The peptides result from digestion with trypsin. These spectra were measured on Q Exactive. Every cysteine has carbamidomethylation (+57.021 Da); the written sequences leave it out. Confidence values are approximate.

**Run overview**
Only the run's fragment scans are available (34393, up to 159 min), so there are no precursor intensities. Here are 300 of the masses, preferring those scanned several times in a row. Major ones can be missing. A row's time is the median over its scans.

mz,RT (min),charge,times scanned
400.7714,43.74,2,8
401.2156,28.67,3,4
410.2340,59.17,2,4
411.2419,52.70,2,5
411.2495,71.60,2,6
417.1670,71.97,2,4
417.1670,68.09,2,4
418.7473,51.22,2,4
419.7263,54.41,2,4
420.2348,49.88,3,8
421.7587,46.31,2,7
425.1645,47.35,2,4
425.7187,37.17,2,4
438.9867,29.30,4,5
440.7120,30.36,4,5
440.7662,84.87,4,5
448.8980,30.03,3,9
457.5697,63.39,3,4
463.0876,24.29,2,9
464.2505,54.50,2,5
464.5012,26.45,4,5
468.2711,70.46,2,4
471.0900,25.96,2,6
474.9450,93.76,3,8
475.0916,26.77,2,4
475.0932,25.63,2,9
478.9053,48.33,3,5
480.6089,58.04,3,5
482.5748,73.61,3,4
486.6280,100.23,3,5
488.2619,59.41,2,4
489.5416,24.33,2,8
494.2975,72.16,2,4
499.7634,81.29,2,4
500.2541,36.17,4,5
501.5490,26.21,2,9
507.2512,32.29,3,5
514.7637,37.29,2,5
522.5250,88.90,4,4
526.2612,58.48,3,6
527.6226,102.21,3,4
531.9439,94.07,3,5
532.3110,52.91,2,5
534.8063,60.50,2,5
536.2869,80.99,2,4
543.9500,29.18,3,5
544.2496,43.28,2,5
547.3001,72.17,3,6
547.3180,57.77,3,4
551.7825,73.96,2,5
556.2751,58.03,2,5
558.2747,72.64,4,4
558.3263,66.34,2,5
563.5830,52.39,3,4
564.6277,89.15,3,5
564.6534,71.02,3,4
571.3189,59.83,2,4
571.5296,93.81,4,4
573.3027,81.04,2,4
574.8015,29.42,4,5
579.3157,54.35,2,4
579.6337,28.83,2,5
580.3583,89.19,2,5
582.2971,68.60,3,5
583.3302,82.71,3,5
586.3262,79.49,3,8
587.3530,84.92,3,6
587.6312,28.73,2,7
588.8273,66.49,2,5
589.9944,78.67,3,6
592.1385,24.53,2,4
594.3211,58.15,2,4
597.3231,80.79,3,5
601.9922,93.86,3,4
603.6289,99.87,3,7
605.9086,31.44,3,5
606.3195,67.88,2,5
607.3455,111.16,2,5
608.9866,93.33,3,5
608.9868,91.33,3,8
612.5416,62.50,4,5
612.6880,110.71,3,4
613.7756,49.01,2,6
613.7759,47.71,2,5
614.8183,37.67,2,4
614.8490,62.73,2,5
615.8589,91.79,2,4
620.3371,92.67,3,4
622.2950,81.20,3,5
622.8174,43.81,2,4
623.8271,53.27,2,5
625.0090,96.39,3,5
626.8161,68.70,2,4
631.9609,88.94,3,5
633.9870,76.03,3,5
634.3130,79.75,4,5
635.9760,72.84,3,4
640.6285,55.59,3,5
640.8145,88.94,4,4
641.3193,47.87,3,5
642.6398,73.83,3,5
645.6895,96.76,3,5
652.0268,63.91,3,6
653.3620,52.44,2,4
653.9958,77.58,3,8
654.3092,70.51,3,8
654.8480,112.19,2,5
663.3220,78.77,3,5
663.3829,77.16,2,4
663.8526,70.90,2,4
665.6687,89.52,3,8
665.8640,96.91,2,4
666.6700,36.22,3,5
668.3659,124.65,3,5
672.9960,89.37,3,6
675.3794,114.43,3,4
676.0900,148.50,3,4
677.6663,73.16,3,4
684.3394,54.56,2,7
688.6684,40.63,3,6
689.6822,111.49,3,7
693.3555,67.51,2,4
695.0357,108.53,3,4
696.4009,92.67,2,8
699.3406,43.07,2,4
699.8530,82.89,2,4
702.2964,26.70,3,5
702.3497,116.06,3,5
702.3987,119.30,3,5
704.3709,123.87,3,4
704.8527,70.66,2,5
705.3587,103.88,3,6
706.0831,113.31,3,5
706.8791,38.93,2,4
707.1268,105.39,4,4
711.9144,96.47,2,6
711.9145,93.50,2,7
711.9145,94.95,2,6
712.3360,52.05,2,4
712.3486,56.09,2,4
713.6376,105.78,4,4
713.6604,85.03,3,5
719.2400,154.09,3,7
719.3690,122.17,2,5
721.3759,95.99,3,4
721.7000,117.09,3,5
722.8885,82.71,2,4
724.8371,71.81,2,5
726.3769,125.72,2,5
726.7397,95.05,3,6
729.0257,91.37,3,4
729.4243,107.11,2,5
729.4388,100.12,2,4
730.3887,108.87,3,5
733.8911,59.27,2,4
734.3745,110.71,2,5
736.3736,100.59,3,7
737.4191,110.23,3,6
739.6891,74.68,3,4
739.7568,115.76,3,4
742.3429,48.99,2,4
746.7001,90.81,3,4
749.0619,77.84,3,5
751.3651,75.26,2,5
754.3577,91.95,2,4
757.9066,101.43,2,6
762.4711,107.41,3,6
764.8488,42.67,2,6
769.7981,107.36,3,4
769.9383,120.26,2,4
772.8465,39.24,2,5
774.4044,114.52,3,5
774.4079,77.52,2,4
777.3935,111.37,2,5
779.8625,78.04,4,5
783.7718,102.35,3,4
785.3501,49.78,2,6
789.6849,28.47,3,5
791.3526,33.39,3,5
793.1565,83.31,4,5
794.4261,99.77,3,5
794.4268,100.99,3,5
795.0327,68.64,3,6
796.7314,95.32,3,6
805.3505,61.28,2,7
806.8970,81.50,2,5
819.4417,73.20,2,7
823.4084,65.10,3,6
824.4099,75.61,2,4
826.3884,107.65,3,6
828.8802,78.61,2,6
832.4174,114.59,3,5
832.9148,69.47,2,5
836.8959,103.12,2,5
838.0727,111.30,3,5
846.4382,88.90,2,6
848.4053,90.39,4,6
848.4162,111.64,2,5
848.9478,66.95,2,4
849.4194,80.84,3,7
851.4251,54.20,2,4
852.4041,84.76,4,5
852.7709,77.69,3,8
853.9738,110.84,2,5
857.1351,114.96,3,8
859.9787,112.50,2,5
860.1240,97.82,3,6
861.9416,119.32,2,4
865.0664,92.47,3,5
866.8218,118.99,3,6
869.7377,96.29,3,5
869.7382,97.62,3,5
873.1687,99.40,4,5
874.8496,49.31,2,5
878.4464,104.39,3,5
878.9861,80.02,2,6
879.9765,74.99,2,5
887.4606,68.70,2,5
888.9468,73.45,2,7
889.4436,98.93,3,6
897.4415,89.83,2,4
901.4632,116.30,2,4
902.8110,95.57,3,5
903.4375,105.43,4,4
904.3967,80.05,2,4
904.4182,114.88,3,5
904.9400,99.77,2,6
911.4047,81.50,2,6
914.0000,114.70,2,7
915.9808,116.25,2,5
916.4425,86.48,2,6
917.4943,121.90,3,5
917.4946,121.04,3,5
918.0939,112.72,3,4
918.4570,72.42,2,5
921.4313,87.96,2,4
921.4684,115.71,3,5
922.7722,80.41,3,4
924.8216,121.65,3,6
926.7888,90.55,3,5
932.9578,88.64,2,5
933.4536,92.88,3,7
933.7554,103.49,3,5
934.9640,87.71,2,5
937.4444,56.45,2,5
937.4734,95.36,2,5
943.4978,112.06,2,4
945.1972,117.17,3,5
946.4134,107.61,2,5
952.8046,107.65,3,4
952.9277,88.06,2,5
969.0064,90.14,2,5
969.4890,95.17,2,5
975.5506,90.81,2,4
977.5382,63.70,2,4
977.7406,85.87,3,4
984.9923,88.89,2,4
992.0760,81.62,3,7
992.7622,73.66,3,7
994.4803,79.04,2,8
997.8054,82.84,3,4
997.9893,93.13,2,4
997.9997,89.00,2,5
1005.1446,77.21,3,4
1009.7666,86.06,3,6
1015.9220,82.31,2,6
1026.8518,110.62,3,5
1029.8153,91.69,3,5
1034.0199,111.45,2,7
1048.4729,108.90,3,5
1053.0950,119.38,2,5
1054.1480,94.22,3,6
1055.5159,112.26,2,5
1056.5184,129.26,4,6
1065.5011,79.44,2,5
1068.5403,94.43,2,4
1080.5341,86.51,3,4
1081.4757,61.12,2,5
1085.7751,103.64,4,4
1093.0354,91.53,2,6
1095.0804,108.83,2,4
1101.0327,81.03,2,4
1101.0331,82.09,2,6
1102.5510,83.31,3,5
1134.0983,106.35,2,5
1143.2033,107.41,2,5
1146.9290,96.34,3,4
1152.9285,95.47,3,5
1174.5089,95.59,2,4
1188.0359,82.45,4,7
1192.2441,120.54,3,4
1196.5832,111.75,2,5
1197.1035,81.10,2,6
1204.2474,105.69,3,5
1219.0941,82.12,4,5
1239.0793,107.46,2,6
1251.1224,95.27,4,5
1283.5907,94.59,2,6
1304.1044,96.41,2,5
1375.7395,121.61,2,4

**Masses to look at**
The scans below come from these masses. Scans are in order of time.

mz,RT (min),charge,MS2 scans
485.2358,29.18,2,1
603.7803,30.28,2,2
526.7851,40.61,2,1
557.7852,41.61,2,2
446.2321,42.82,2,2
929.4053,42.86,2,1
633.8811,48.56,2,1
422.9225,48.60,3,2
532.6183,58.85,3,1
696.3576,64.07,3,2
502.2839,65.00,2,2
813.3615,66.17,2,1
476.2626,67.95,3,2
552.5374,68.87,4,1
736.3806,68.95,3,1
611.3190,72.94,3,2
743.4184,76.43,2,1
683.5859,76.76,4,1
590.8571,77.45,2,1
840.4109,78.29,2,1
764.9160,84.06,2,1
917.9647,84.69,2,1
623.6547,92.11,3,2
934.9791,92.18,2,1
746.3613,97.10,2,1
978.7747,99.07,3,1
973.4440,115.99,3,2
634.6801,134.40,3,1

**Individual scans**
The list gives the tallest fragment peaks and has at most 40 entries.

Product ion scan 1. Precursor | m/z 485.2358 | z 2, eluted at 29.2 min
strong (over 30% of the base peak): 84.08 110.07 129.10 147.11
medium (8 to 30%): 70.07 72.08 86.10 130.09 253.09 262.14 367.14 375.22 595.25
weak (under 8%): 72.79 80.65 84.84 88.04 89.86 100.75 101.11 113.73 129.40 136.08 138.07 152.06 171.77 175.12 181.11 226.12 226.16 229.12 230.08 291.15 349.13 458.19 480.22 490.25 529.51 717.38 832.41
Ions assigned: 147.11 is y1; 262.14 is y2; 375.22 is y3; 490.25 is y4; 717.38 is y6; 832.41 is y7; 253.09 is b2; 367.14 is b3; 480.22 is b4; 595.25 is b5; 129.10 is y1-18; 130.09 is y1-17; 349.13 is b3-18; 229.12 is internal LD; 230.08 is internal DN; 458.19 is internal DNLD; 84.08 is imm. K-17; 86.10 is imm. L/I; 88.04 is imm. D; 101.11 is imm. K; 110.07 is imm. H
Peptide call: HDNLDLDK, probability 0.99

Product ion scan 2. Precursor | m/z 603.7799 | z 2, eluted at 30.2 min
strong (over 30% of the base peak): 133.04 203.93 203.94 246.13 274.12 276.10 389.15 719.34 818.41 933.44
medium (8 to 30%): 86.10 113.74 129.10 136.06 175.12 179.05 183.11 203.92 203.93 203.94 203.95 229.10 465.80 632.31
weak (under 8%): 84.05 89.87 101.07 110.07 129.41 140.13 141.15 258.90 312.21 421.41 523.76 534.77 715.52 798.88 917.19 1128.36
Ions assigned: 175.12 is y1; 632.31 is y6; 719.34 is y7; 818.41 is y8; 933.44 is y9; 523.76 is y10^2+; 274.12 is b2; 389.15 is b3; 133.04 is a1; 246.13 is a2; 84.05 is imm. Q-17; 86.10 is imm. L/I; 101.07 is imm. Q
Peptide call: CLDVSGNQASR, probability 0.99

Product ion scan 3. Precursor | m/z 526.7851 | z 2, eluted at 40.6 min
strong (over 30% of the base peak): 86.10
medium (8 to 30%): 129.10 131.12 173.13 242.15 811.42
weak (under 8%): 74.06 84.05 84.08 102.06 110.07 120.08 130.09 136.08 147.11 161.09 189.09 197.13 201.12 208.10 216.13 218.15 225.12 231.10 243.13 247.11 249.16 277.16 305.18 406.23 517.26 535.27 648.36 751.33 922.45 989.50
Ions assigned: 147.11 is y1; 218.15 is y2; 305.18 is y3; 406.23 is y4; 535.27 is y5; 648.36 is y6; 811.42 is y7; 242.15 is b2; 129.10 is y1-18; 130.09 is y1-17; 201.12 is y2-17; 517.26 is y5-18; 922.45 is y8-17; 225.12 is b2-17; 161.09 is internal TS-28; 189.09 is internal TS; 231.10 is internal ET; 243.13 is internal IE; 249.16 is internal YI-28; 277.16 is internal YI; 74.06 is imm. T; 84.05 is imm. E-18; 84.08 is imm. K-17; 86.10 is imm. L/I; 102.06 is imm. E; 136.08 is imm. Y
Peptide call: IQYIETSAK, probability 0.99

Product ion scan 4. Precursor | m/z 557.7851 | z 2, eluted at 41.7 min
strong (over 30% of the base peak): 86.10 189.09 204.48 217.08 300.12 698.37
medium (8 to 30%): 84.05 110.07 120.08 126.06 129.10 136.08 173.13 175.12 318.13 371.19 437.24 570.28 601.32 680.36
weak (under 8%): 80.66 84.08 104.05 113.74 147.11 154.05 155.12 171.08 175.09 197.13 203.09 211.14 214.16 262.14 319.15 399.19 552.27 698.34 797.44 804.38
Ions assigned: 147.11 is y1; 262.14 is y2; 601.32 is y5; 698.37 is y6; 797.44 is y7; 217.08 is b2; 318.13 is b3; 129.10 is y1-18; 680.36 is y6-18; 300.12 is b3-18; 399.19 is b4-18; 189.09 is a2; 197.13 is internal VP; 211.14 is internal PL; 437.24 is internal PPLE; 552.27 is internal PPLED; 84.05 is imm. E-18; 84.08 is imm. K-17; 86.10 is imm. L/I
Peptide call: SETVPPLEDK, probability 0.99

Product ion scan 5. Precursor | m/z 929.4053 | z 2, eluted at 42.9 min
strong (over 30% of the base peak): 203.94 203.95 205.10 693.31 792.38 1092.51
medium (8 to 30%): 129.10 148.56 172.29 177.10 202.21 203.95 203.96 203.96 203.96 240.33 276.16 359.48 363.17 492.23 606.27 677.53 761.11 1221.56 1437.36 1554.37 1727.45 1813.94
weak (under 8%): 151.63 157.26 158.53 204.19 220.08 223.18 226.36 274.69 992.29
Ions assigned: 276.16 is y2; 492.23 is y4; 606.27 is y5; 693.31 is y6; 792.38 is y7; 1092.51 is y10; 1221.56 is y11; 205.10 is b2; 129.10 is y1-18; 177.10 is a2
Peptide call: FGSTDEESNVVSNSEEK, probability 0.99

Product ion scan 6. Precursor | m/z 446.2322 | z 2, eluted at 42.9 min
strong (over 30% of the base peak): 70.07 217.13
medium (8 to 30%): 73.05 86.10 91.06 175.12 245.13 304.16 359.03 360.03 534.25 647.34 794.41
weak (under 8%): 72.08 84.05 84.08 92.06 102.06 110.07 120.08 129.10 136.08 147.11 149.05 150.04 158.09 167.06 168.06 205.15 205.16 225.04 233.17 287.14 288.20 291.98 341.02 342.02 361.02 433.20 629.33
Ions assigned: 175.12 is y1; 304.16 is y2; 433.20 is y3; 534.25 is y4; 647.34 is y5; 794.41 is y6; 245.13 is b2; 158.09 is y1-17; 287.14 is y2-17; 629.33 is y5-18; 217.13 is a2; 70.07 is imm. P; 84.05 is imm. E-18; 86.10 is imm. L/I; 102.06 is imm. E; 120.08 is imm. F
Peptide call: PFITEER, probability 0.99

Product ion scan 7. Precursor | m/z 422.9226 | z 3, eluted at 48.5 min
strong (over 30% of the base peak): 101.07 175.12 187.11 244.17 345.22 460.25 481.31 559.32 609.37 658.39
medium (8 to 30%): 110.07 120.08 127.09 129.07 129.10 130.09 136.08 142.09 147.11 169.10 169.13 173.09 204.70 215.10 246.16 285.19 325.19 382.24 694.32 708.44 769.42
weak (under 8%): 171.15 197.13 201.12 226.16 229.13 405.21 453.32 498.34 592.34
Ions assigned: 175.12 is y1; 246.16 is y2; 345.22 is y3; 460.25 is y4; 559.32 is y5; 658.39 is y6; 285.19 is b3; 382.24 is b4; 481.31 is b5; 609.37 is b6; 708.44 is b7; 229.13 is y2-17; 769.42 is y7-17; 169.10 is b2-17; 592.34 is b6-17; 453.32 is a5; 169.13 is internal VP-28; 187.11 is internal VD-28; 197.13 is internal VP; 215.10 is internal VD; 325.19 is internal PVQ; 101.07 is imm. Q
Peptide call: KGVPVQVVDVAR, probability 0.99

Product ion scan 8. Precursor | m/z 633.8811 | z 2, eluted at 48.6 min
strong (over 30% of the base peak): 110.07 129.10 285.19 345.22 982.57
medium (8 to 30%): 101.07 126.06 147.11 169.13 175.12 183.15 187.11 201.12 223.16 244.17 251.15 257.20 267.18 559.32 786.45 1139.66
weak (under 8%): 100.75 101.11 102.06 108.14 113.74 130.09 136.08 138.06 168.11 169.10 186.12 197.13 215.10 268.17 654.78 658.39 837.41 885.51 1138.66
The same neutral mass as scan 7, at another charge and at about the same time. Recurring here: that scan's b3, y1, y3, y5 and y6.
Ions assigned: 175.12 is y1; 345.22 is y3; 559.32 is y5; 658.39 is y6; 786.45 is y7; 885.51 is y8; 982.57 is y9; 1138.66 is y11; 186.12 is b2; 285.19 is b3; 168.11 is b2-18; 169.10 is b2-17; 267.18 is b3-18; 268.17 is b3-17; 101.11 is a1; 257.20 is a3; 169.13 is internal VP-28; 187.11 is internal VD-28; 197.13 is internal VP; 215.10 is internal VD; 101.07 is imm. Q
Peptide call: KGVPVQVVDVAR, probability 0.99

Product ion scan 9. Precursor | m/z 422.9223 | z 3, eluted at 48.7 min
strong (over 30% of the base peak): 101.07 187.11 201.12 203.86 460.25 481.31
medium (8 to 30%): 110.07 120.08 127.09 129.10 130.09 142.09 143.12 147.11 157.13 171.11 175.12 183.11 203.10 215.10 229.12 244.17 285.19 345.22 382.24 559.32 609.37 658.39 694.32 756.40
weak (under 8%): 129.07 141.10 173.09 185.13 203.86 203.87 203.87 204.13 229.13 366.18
Same precursor as scan 7 and at about the same time. Shared peaks include that scan's b4, b5, b6, y1, y3, y4, y5 and y6.
Ions assigned: 175.12 is y1; 345.22 is y3; 460.25 is y4; 559.32 is y5; 658.39 is y6; 285.19 is b3; 382.24 is b4; 481.31 is b5; 609.37 is b6; 229.13 is y2-17; 183.11 is b4-17^2+; 101.07 is imm. Q
Peptide call: KGVPVQVVDVAR, probability 0.99

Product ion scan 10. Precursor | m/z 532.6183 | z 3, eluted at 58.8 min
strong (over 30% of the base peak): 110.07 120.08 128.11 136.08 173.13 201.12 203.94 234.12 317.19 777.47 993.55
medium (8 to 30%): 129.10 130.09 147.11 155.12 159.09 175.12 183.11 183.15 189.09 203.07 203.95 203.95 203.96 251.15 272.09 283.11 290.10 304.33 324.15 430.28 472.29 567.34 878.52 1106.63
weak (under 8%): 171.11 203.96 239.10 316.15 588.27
Ions assigned: 175.12 is y1; 317.19 is y3; 430.28 is y4; 567.34 is y5; 777.47 is y7; 878.52 is y8; 993.55 is y9; 1106.63 is y10; 201.12 is b2; 183.11 is b2-18; 173.13 is a2; 189.09 is internal TS; 203.07 is internal SD; 251.15 is internal LH; 272.09 is internal SDS-18; 290.10 is internal SDS; 316.15 is internal DSL; 110.07 is imm. H
Peptide call: VTSDSLDTPLHIAAR, probability 0.99

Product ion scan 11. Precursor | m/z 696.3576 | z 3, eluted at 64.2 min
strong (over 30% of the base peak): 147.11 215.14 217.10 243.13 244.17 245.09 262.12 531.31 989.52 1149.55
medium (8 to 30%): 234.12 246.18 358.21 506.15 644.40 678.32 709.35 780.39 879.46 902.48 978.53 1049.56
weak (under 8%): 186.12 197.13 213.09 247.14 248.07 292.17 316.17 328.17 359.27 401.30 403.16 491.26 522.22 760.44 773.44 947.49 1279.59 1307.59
Ions assigned: 147.11 is y1; 244.17 is y2; 358.21 is y3; 709.35 is y6; 780.39 is y7; 879.46 is y8; 978.53 is y9; 1049.56 is y10; 262.12 is b2; 245.09 is b2-17; 234.12 is a2; 213.09 is internal PD
Peptide call: FNVGPDATHVAVVAYSTNPK, probability 0.90

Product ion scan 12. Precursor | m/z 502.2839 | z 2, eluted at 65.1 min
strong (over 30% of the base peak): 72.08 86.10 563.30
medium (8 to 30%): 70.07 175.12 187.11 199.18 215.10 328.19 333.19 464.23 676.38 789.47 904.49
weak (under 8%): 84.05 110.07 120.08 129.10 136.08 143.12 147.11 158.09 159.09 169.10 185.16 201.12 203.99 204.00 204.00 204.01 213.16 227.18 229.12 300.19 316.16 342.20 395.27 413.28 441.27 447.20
Ions assigned: 175.12 is y1; 333.19 is y3; 464.23 is y4; 563.30 is y5; 676.38 is y6; 789.47 is y7; 904.49 is y8; 215.10 is b2; 328.19 is b3; 441.27 is b4; 158.09 is y1-17; 316.16 is y3-17; 447.20 is y4-17; 187.11 is a2; 300.19 is a3; 413.28 is a4; 185.16 is internal IV-28; 199.18 is internal LI-28; 201.12 is internal DL-28; 213.16 is internal IV; 227.18 is internal LI; 229.12 is internal DL; 342.20 is internal DLI; 72.08 is imm. V; 86.10 is imm. L/I
Peptide call: VDLIVMGTR, probability 0.99

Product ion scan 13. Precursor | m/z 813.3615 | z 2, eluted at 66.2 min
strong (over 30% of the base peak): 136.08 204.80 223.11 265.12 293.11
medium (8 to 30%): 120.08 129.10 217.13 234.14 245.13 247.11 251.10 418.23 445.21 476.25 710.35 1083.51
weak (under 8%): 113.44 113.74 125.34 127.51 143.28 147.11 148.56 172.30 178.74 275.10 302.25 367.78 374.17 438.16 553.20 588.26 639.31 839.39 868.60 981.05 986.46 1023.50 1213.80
Ions assigned: 147.11 is y1; 234.14 is y2; 476.25 is y4; 639.31 is y5; 710.35 is y6; 839.39 is y7; 986.46 is y8; 1083.51 is y9; 293.11 is b2; 129.10 is y1-18; 275.10 is b2-18; 438.16 is b3-18; 265.12 is a2; 217.13 is internal PF-28; 223.11 is internal YS-28; 245.13 is internal PF; 251.10 is internal YS; 374.17 is internal PFE; 445.21 is internal PFEA; 120.08 is imm. F; 136.08 is imm. Y
Peptide call: EYYSPFEAYNQSK, probability 0.99

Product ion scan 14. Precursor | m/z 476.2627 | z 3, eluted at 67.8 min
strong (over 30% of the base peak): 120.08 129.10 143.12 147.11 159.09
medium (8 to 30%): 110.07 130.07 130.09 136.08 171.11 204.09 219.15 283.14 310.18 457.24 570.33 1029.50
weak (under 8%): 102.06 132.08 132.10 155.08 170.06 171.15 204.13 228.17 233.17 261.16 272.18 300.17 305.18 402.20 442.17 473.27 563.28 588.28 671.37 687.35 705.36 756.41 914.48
Ions assigned: 147.11 is y1; 310.18 is y2; 457.24 is y3; 756.41 is y5; 914.48 is y7; 1029.50 is y8; 171.11 is b2; 570.33 is b6; 671.37 is b7; 129.10 is y1-18; 130.09 is y1-17; 143.12 is a2; 228.17 is internal VK; 233.17 is internal IF-28; 261.16 is internal IF; 272.18 is internal WI-28; 300.17 is internal WI; 402.20 is internal KDGT; 120.08 is imm. F; 136.08 is imm. Y; 159.09 is imm. W
Peptide call: AVVKDGTWIFYK, probability 0.99

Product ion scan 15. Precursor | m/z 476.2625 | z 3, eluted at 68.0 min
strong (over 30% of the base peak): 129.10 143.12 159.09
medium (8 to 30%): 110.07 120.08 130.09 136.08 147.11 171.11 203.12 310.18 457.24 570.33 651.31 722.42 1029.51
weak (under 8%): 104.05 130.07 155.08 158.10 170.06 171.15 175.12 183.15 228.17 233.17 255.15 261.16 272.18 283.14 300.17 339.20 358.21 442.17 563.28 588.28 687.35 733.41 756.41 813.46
Same precursor as scan 14 and at about the same time. The peaks in common include scan 14's b2, b6, y1, y2, y3, y5 and y8.
Ions assigned: 147.11 is y1; 310.18 is y2; 457.24 is y3; 756.41 is y5; 1029.51 is y8; 171.11 is b2; 570.33 is b6; 129.10 is y1-18; 130.09 is y1-17; 143.12 is a2; 228.17 is internal VK; 233.17 is internal IF-28; 261.16 is internal IF; 272.18 is internal WI-28; 300.17 is internal WI; 120.08 is imm. F; 136.08 is imm. Y; 159.09 is imm. W
Peptide call: AVVKDGTWIFYK, probability 0.99

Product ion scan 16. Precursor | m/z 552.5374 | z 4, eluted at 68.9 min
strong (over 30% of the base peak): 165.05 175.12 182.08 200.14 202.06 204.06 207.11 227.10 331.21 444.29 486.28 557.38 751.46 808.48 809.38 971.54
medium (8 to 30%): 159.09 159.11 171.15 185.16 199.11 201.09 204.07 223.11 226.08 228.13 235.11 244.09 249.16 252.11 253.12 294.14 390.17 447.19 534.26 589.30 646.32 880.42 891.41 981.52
Ions assigned: 175.12 is y1; 331.21 is y3; 444.29 is y4; 557.38 is y5; 751.46 is y7; 808.48 is y8; 971.54 is y9; 486.28 is y9^2+; 235.11 is b2; 589.30 is b5; 809.38 is b7; 880.42 is b8; 207.11 is a2; 199.11 is internal PE-28; 200.14 is internal NI-28; 201.09 is internal AE; 226.08 is internal EN-18; 227.10 is internal PE; 228.13 is internal NI; 244.09 is internal EN; 252.11 is internal GGH; 390.17 is internal PEY; 447.19 is internal PEYG
Peptide call: SFKPEYGAENIYGGHLLGVR, probability 0.99

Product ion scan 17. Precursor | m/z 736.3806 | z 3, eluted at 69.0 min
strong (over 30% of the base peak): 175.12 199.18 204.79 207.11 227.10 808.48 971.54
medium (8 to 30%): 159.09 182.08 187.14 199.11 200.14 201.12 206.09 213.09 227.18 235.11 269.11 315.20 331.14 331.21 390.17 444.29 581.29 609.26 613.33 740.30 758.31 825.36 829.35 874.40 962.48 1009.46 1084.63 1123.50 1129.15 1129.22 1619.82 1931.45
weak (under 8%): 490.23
Same neutral mass as scan 16, in a different charge state and at about the same time. Shared peaks include that scan's b2, y1, y3, y4, y8 and y9.
Ions assigned: 175.12 is y1; 331.21 is y3; 444.29 is y4; 808.48 is y8; 971.54 is y9; 1084.63 is y10; 235.11 is b2; 1009.46 is b9; 1123.50 is b10; 207.11 is a2; 390.17 is internal PEY
Peptide call: SFKPEYGAENIYGGHLLGVR, probability 0.90

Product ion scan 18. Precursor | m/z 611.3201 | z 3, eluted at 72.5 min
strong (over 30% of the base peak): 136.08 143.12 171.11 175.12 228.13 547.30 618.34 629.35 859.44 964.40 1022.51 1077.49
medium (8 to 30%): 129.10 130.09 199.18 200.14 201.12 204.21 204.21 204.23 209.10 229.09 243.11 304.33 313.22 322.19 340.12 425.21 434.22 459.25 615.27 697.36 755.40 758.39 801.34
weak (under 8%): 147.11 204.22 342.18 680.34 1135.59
Ions assigned: 175.12 is y1; 322.19 is y2; 459.25 is y3; 629.35 is y5; 758.39 is y6; 859.44 is y7; 1022.51 is y8; 1135.59 is y9; 171.11 is b2; 228.13 is b3; 697.36 is b7; 680.34 is b7-17; 143.12 is a2; 200.14 is a3; 229.09 is internal NN; 243.11 is internal QN; 342.18 is internal NNI; 136.08 is imm. Y
Peptide call: IGGIQNNIYTEGLHFR, probability 0.99

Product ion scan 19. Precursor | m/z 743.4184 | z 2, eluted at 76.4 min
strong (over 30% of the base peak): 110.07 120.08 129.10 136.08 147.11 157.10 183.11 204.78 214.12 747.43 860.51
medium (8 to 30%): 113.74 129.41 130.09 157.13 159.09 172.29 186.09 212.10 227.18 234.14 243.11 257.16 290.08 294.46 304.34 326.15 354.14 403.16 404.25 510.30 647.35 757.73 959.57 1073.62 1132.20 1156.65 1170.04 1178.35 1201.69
Ions assigned: 147.11 is y1; 234.14 is y2; 404.25 is y4; 747.43 is y7; 860.51 is y8; 959.57 is y9; 1073.62 is y10; 1201.69 is y12; 157.10 is b2; 214.12 is b3; 130.09 is y1-17; 129.10 is a2; 186.09 is internal AN; 243.11 is internal GAN
Peptide call: GVGAGANVLTELAVSK, probability 0.99

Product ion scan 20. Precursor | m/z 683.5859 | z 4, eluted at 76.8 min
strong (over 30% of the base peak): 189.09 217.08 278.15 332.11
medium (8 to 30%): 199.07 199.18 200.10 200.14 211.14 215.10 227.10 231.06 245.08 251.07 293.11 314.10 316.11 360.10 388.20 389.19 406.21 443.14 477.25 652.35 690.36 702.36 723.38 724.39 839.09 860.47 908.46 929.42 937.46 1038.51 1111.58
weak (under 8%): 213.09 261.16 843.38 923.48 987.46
Ions assigned: 278.15 is y2; 406.21 is y3; 477.25 is y4; 690.36 is y6; 860.47 is y8; 908.46 is y16^2+; 839.09 is y22^3+; 217.08 is b2; 332.11 is b3; 388.20 is y3-18; 389.19 is y3-17; 199.07 is b2-18; 314.10 is b3-18; 443.14 is b4-18; 189.09 is a2; 200.10 is internal AQ; 231.06 is internal DD; 245.08 is internal DE; 316.11 is internal DEA; 360.10 is internal DDE
Peptide call: TDDEAVEREEEAIRLDGLNVAQMK, probability 0.90

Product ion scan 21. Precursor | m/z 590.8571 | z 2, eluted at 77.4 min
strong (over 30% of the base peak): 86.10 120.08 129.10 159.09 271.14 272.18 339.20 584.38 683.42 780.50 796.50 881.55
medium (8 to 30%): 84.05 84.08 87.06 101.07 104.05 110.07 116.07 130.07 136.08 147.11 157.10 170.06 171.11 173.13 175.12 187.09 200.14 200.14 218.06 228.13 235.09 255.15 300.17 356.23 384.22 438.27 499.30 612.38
Ions assigned: 147.11 is y1; 584.38 is y5; 780.50 is y7; 881.55 is y8; 300.17 is b2; 129.10 is y1-18; 356.23 is y3-18; 272.18 is a2; 339.20 is internal PLQ; 438.27 is internal VPLQ; 84.05 is imm. Q-17; 84.08 is imm. K-17; 86.10 is imm. L/I; 101.07 is imm. Q; 159.09 is imm. W
Peptide call: WITPVPLQVK, probability 0.80 or anything else, probability 0.20

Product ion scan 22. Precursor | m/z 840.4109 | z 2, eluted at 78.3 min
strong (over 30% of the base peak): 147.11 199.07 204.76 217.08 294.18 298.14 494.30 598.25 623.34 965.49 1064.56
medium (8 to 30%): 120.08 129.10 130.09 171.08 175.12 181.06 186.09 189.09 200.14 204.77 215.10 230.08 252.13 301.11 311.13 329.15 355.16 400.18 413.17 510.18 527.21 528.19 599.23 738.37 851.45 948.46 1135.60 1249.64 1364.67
Ions assigned: 147.11 is y1; 294.18 is y2; 494.30 is y4; 623.34 is y5; 738.37 is y6; 851.45 is y7; 965.49 is y8; 1064.56 is y9; 1135.60 is y10; 1249.64 is y11; 1364.67 is y12; 217.08 is b2; 129.10 is y1-18; 130.09 is y1-17; 948.46 is y8-17; 199.07 is b2-18; 298.14 is b3-18; 413.17 is b4-18; 527.21 is b5-18; 528.19 is b5-17; 598.25 is b6-18; 599.23 is b6-17; 189.09 is a2; 186.09 is internal NA; 215.10 is internal VD; 230.08 is internal DN; 301.11 is internal DNA; 329.15 is internal VDN; 400.18 is internal VDNA; 120.08 is imm. F
Peptide call: ESVDNAVNLDESLFK, probability 0.99

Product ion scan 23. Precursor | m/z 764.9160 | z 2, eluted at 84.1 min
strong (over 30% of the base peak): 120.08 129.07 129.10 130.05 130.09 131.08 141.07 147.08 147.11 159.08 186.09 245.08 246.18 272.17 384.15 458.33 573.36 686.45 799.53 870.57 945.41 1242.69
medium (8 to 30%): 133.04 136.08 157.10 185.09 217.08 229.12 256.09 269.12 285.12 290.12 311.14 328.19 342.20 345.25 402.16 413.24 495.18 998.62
Ions assigned: 147.11 is y1; 246.18 is y2; 345.25 is y3; 458.33 is y4; 573.36 is y5; 686.45 is y6; 799.53 is y7; 870.57 is y8; 998.62 is y9; 1242.69 is y11; 129.07 is b2; 186.09 is b3; 402.16 is b5; 129.10 is y1-18; 130.09 is y1-17; 269.12 is b4-18; 384.15 is b5-18; 131.08 is internal GT-28; 141.07 is internal GT-18; 159.08 is internal GT; 217.08 is internal TD; 229.12 is internal ID; 245.08 is internal DE; 328.19 is internal DIV; 342.20 is internal LID; 413.24 is internal ALID
Peptide call: GAGTDEQALIDIVVK, probability 0.99

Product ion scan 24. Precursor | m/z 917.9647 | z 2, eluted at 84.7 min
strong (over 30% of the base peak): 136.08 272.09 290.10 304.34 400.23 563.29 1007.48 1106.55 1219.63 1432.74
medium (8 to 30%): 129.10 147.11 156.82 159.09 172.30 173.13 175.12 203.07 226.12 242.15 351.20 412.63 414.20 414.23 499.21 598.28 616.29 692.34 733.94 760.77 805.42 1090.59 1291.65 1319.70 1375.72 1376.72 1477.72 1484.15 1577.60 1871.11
Ions assigned: 175.12 is y1; 400.23 is y3; 563.29 is y4; 692.34 is y5; 805.42 is y6; 1007.48 is y8; 1106.55 is y9; 1219.63 is y10; 1375.72 is y12; 1432.74 is y13; 203.07 is b2; 290.10 is b3; 616.29 is b7; 272.09 is b3-18; 499.21 is b6-18; 598.28 is b7-18; 226.12 is internal PQ; 136.08 is imm. Y; 1376.72 is y12 isotope
Peptide call: SDSLGGVIVSDLEYPQR, probability 0.99

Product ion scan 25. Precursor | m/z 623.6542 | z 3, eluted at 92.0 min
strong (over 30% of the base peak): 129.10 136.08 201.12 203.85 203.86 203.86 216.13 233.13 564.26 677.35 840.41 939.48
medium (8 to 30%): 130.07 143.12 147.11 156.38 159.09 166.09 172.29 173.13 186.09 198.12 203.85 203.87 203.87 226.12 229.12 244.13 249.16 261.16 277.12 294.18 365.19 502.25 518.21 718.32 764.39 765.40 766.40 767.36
Ions assigned: 147.11 is y1; 261.16 is y2; 564.26 is y5; 677.35 is y6; 840.41 is y7; 939.48 is y8; 201.12 is b2; 502.25 is b5; 718.32 is b7; 129.10 is y1-18; 244.13 is y2-17; 173.13 is a2; 136.08 is imm. Y
Peptide call: VTSDVTDVIVYLSSENK, probability 0.99

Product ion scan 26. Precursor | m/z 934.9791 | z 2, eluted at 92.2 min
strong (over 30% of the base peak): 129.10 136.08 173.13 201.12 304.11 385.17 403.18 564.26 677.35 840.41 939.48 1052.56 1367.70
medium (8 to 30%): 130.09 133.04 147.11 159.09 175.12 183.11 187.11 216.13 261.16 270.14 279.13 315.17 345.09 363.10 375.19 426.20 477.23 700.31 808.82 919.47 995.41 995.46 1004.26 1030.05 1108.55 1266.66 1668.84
The same neutral mass as scan 25, at another charge and at about the same time. Shared peaks include scan 25's b2, y1, y2, y5, y6, y7 and y8.
Ions assigned: 147.11 is y1; 261.16 is y2; 477.23 is y4; 564.26 is y5; 677.35 is y6; 840.41 is y7; 939.48 is y8; 1052.56 is y9; 1266.66 is y11; 1367.70 is y12; 1668.84 is y15; 201.12 is b2; 403.18 is b4; 129.10 is y1-18; 130.09 is y1-17; 183.11 is b2-18; 270.14 is b3-18; 385.17 is b4-18; 700.31 is b7-18; 173.13 is a2; 375.19 is a4; 304.11 is internal TSD; 136.08 is imm. Y
Peptide call: VTSDVTDVIVYLSSENK, probability 0.99

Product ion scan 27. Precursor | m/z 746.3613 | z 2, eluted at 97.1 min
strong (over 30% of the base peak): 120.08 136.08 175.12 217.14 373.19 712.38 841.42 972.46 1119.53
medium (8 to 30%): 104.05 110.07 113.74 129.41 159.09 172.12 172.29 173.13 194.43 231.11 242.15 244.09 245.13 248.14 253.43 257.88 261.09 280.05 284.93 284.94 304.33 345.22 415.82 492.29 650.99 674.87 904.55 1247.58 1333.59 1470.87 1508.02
Ions assigned: 175.12 is y1; 345.22 is y3; 492.29 is y4; 712.38 is y6; 841.42 is y7; 972.46 is y8; 1119.53 is y9; 1247.58 is y10; 245.13 is b2; 373.19 is b3; 217.14 is a2; 242.15 is internal LQ; 261.09 is internal ME; 104.05 is imm. M; 120.08 is imm. F; 136.08 is imm. Y
Peptide call: MLQFMEGYFGIR, probability 0.99

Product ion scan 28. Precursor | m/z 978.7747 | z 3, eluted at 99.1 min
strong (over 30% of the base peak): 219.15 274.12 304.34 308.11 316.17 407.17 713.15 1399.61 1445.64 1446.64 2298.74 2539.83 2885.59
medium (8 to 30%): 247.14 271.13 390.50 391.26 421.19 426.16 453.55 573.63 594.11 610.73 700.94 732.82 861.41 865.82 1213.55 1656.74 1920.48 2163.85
Ions assigned: 1399.61 is y11; 1656.74 is y14; 247.14 is b2; 407.17 is b3; 219.15 is a2; 421.19 is internal FCL
Peptide call: VFCLVGDAESAEGSIWEAM(+15.99)NFASHYK, probability 0.60 or anything else, probability 0.40

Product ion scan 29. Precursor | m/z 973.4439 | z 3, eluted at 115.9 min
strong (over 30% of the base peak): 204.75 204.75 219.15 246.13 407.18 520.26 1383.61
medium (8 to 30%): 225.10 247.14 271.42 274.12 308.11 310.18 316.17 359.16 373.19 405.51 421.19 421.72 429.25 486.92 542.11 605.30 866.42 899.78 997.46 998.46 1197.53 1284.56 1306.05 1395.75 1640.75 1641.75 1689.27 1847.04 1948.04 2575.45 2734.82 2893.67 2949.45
Ions assigned: 310.18 is y2; 605.30 is y5; 866.42 is y7; 997.46 is y8; 1197.53 is y10; 1383.61 is y11; 1640.75 is y14; 247.14 is b2; 407.18 is b3; 520.26 is b4; 219.15 is a2; 359.16 is internal AESA; 373.19 is internal CLV; 421.19 is internal FCL; 1641.75 is y14 isotope
Peptide call: VFCLVGDAESAEGSIWEAMNFASHYK, probability 0.90

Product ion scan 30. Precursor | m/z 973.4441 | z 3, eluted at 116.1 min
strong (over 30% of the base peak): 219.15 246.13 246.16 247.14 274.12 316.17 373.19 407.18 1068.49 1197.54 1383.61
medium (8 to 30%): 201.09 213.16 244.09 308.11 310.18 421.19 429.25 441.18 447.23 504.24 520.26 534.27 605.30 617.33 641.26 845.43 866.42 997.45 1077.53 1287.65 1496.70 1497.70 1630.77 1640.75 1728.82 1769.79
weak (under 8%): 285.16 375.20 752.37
Same precursor as scan 29 and at about the same time. Recurring here: that scan's b4, y2, y5, y7, y8, y10, y11 and y14.
Ions assigned: 310.18 is y2; 447.23 is y3; 534.27 is y4; 605.30 is y5; 752.37 is y6; 866.42 is y7; 997.45 is y8; 1068.49 is y9; 1197.54 is y10; 1383.61 is y11; 1496.70 is y12; 1640.75 is y14; 1769.79 is y15; 247.14 is b2; 407.18 is b3; 520.26 is b4; 219.15 is a2; 201.09 is internal AE; 213.16 is internal LV; 244.09 is internal GDA; 246.13 is internal CL-28; 274.12 is internal CL; 308.11 is internal FC; 373.19 is internal CLV; 421.19 is internal FCL
Peptide call: VFCLVGDAESAEGSIWEAMNFASHYK, probability 0.99

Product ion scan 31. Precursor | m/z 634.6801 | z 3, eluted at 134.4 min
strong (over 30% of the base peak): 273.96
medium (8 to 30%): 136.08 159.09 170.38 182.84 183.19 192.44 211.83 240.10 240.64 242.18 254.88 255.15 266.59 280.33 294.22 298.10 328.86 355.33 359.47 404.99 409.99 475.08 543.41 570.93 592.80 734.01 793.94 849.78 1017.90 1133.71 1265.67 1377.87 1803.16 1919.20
Ions assigned: none made
Peptide call: unassigned

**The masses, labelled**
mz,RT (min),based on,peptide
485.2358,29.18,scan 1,HDNLDLDK
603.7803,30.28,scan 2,CLDVSGNQASR
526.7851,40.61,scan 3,IQYIETSAK
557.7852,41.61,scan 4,SETVPPLEDK
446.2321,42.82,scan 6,PFITEER
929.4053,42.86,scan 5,FGSTDEESNVVSNSEEK
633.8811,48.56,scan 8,KGVPVQVVDVAR
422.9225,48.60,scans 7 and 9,KGVPVQVVDVAR
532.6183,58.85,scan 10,VTSDSLDTPLHIAAR
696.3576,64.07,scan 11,FNVGPDATHVAVVAYSTNPK
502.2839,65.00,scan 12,VDLIVMGTR
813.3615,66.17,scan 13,EYYSPFEAYNQSK
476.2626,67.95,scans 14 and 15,AVVKDGTWIFYK
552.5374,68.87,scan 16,SFKPEYGAENIYGGHLLGVR
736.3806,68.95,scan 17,SFKPEYGAENIYGGHLLGVR
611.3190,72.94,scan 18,IGGIQNNIYTEGLHFR
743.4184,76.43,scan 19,GVGAGANVLTELAVSK
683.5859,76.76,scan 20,TDDEAVEREEEAIRLDGLNVAQMK
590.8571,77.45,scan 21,WITPVPLQVK (uncertain)
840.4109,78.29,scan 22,ESVDNAVNLDESLFK
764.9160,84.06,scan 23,GAGTDEQALIDIVVK
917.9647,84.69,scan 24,SDSLGGVIVSDLEYPQR
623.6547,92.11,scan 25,VTSDVTDVIVYLSSENK
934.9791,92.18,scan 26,VTSDVTDVIVYLSSENK
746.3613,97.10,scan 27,MLQFMEGYFGIR
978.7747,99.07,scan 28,VFCLVGDAESAEGSIWEAM(+15.99)NFASHYK (uncertain)
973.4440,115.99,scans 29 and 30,VFCLVGDAESAEGSIWEAMNFASHYK
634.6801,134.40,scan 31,no label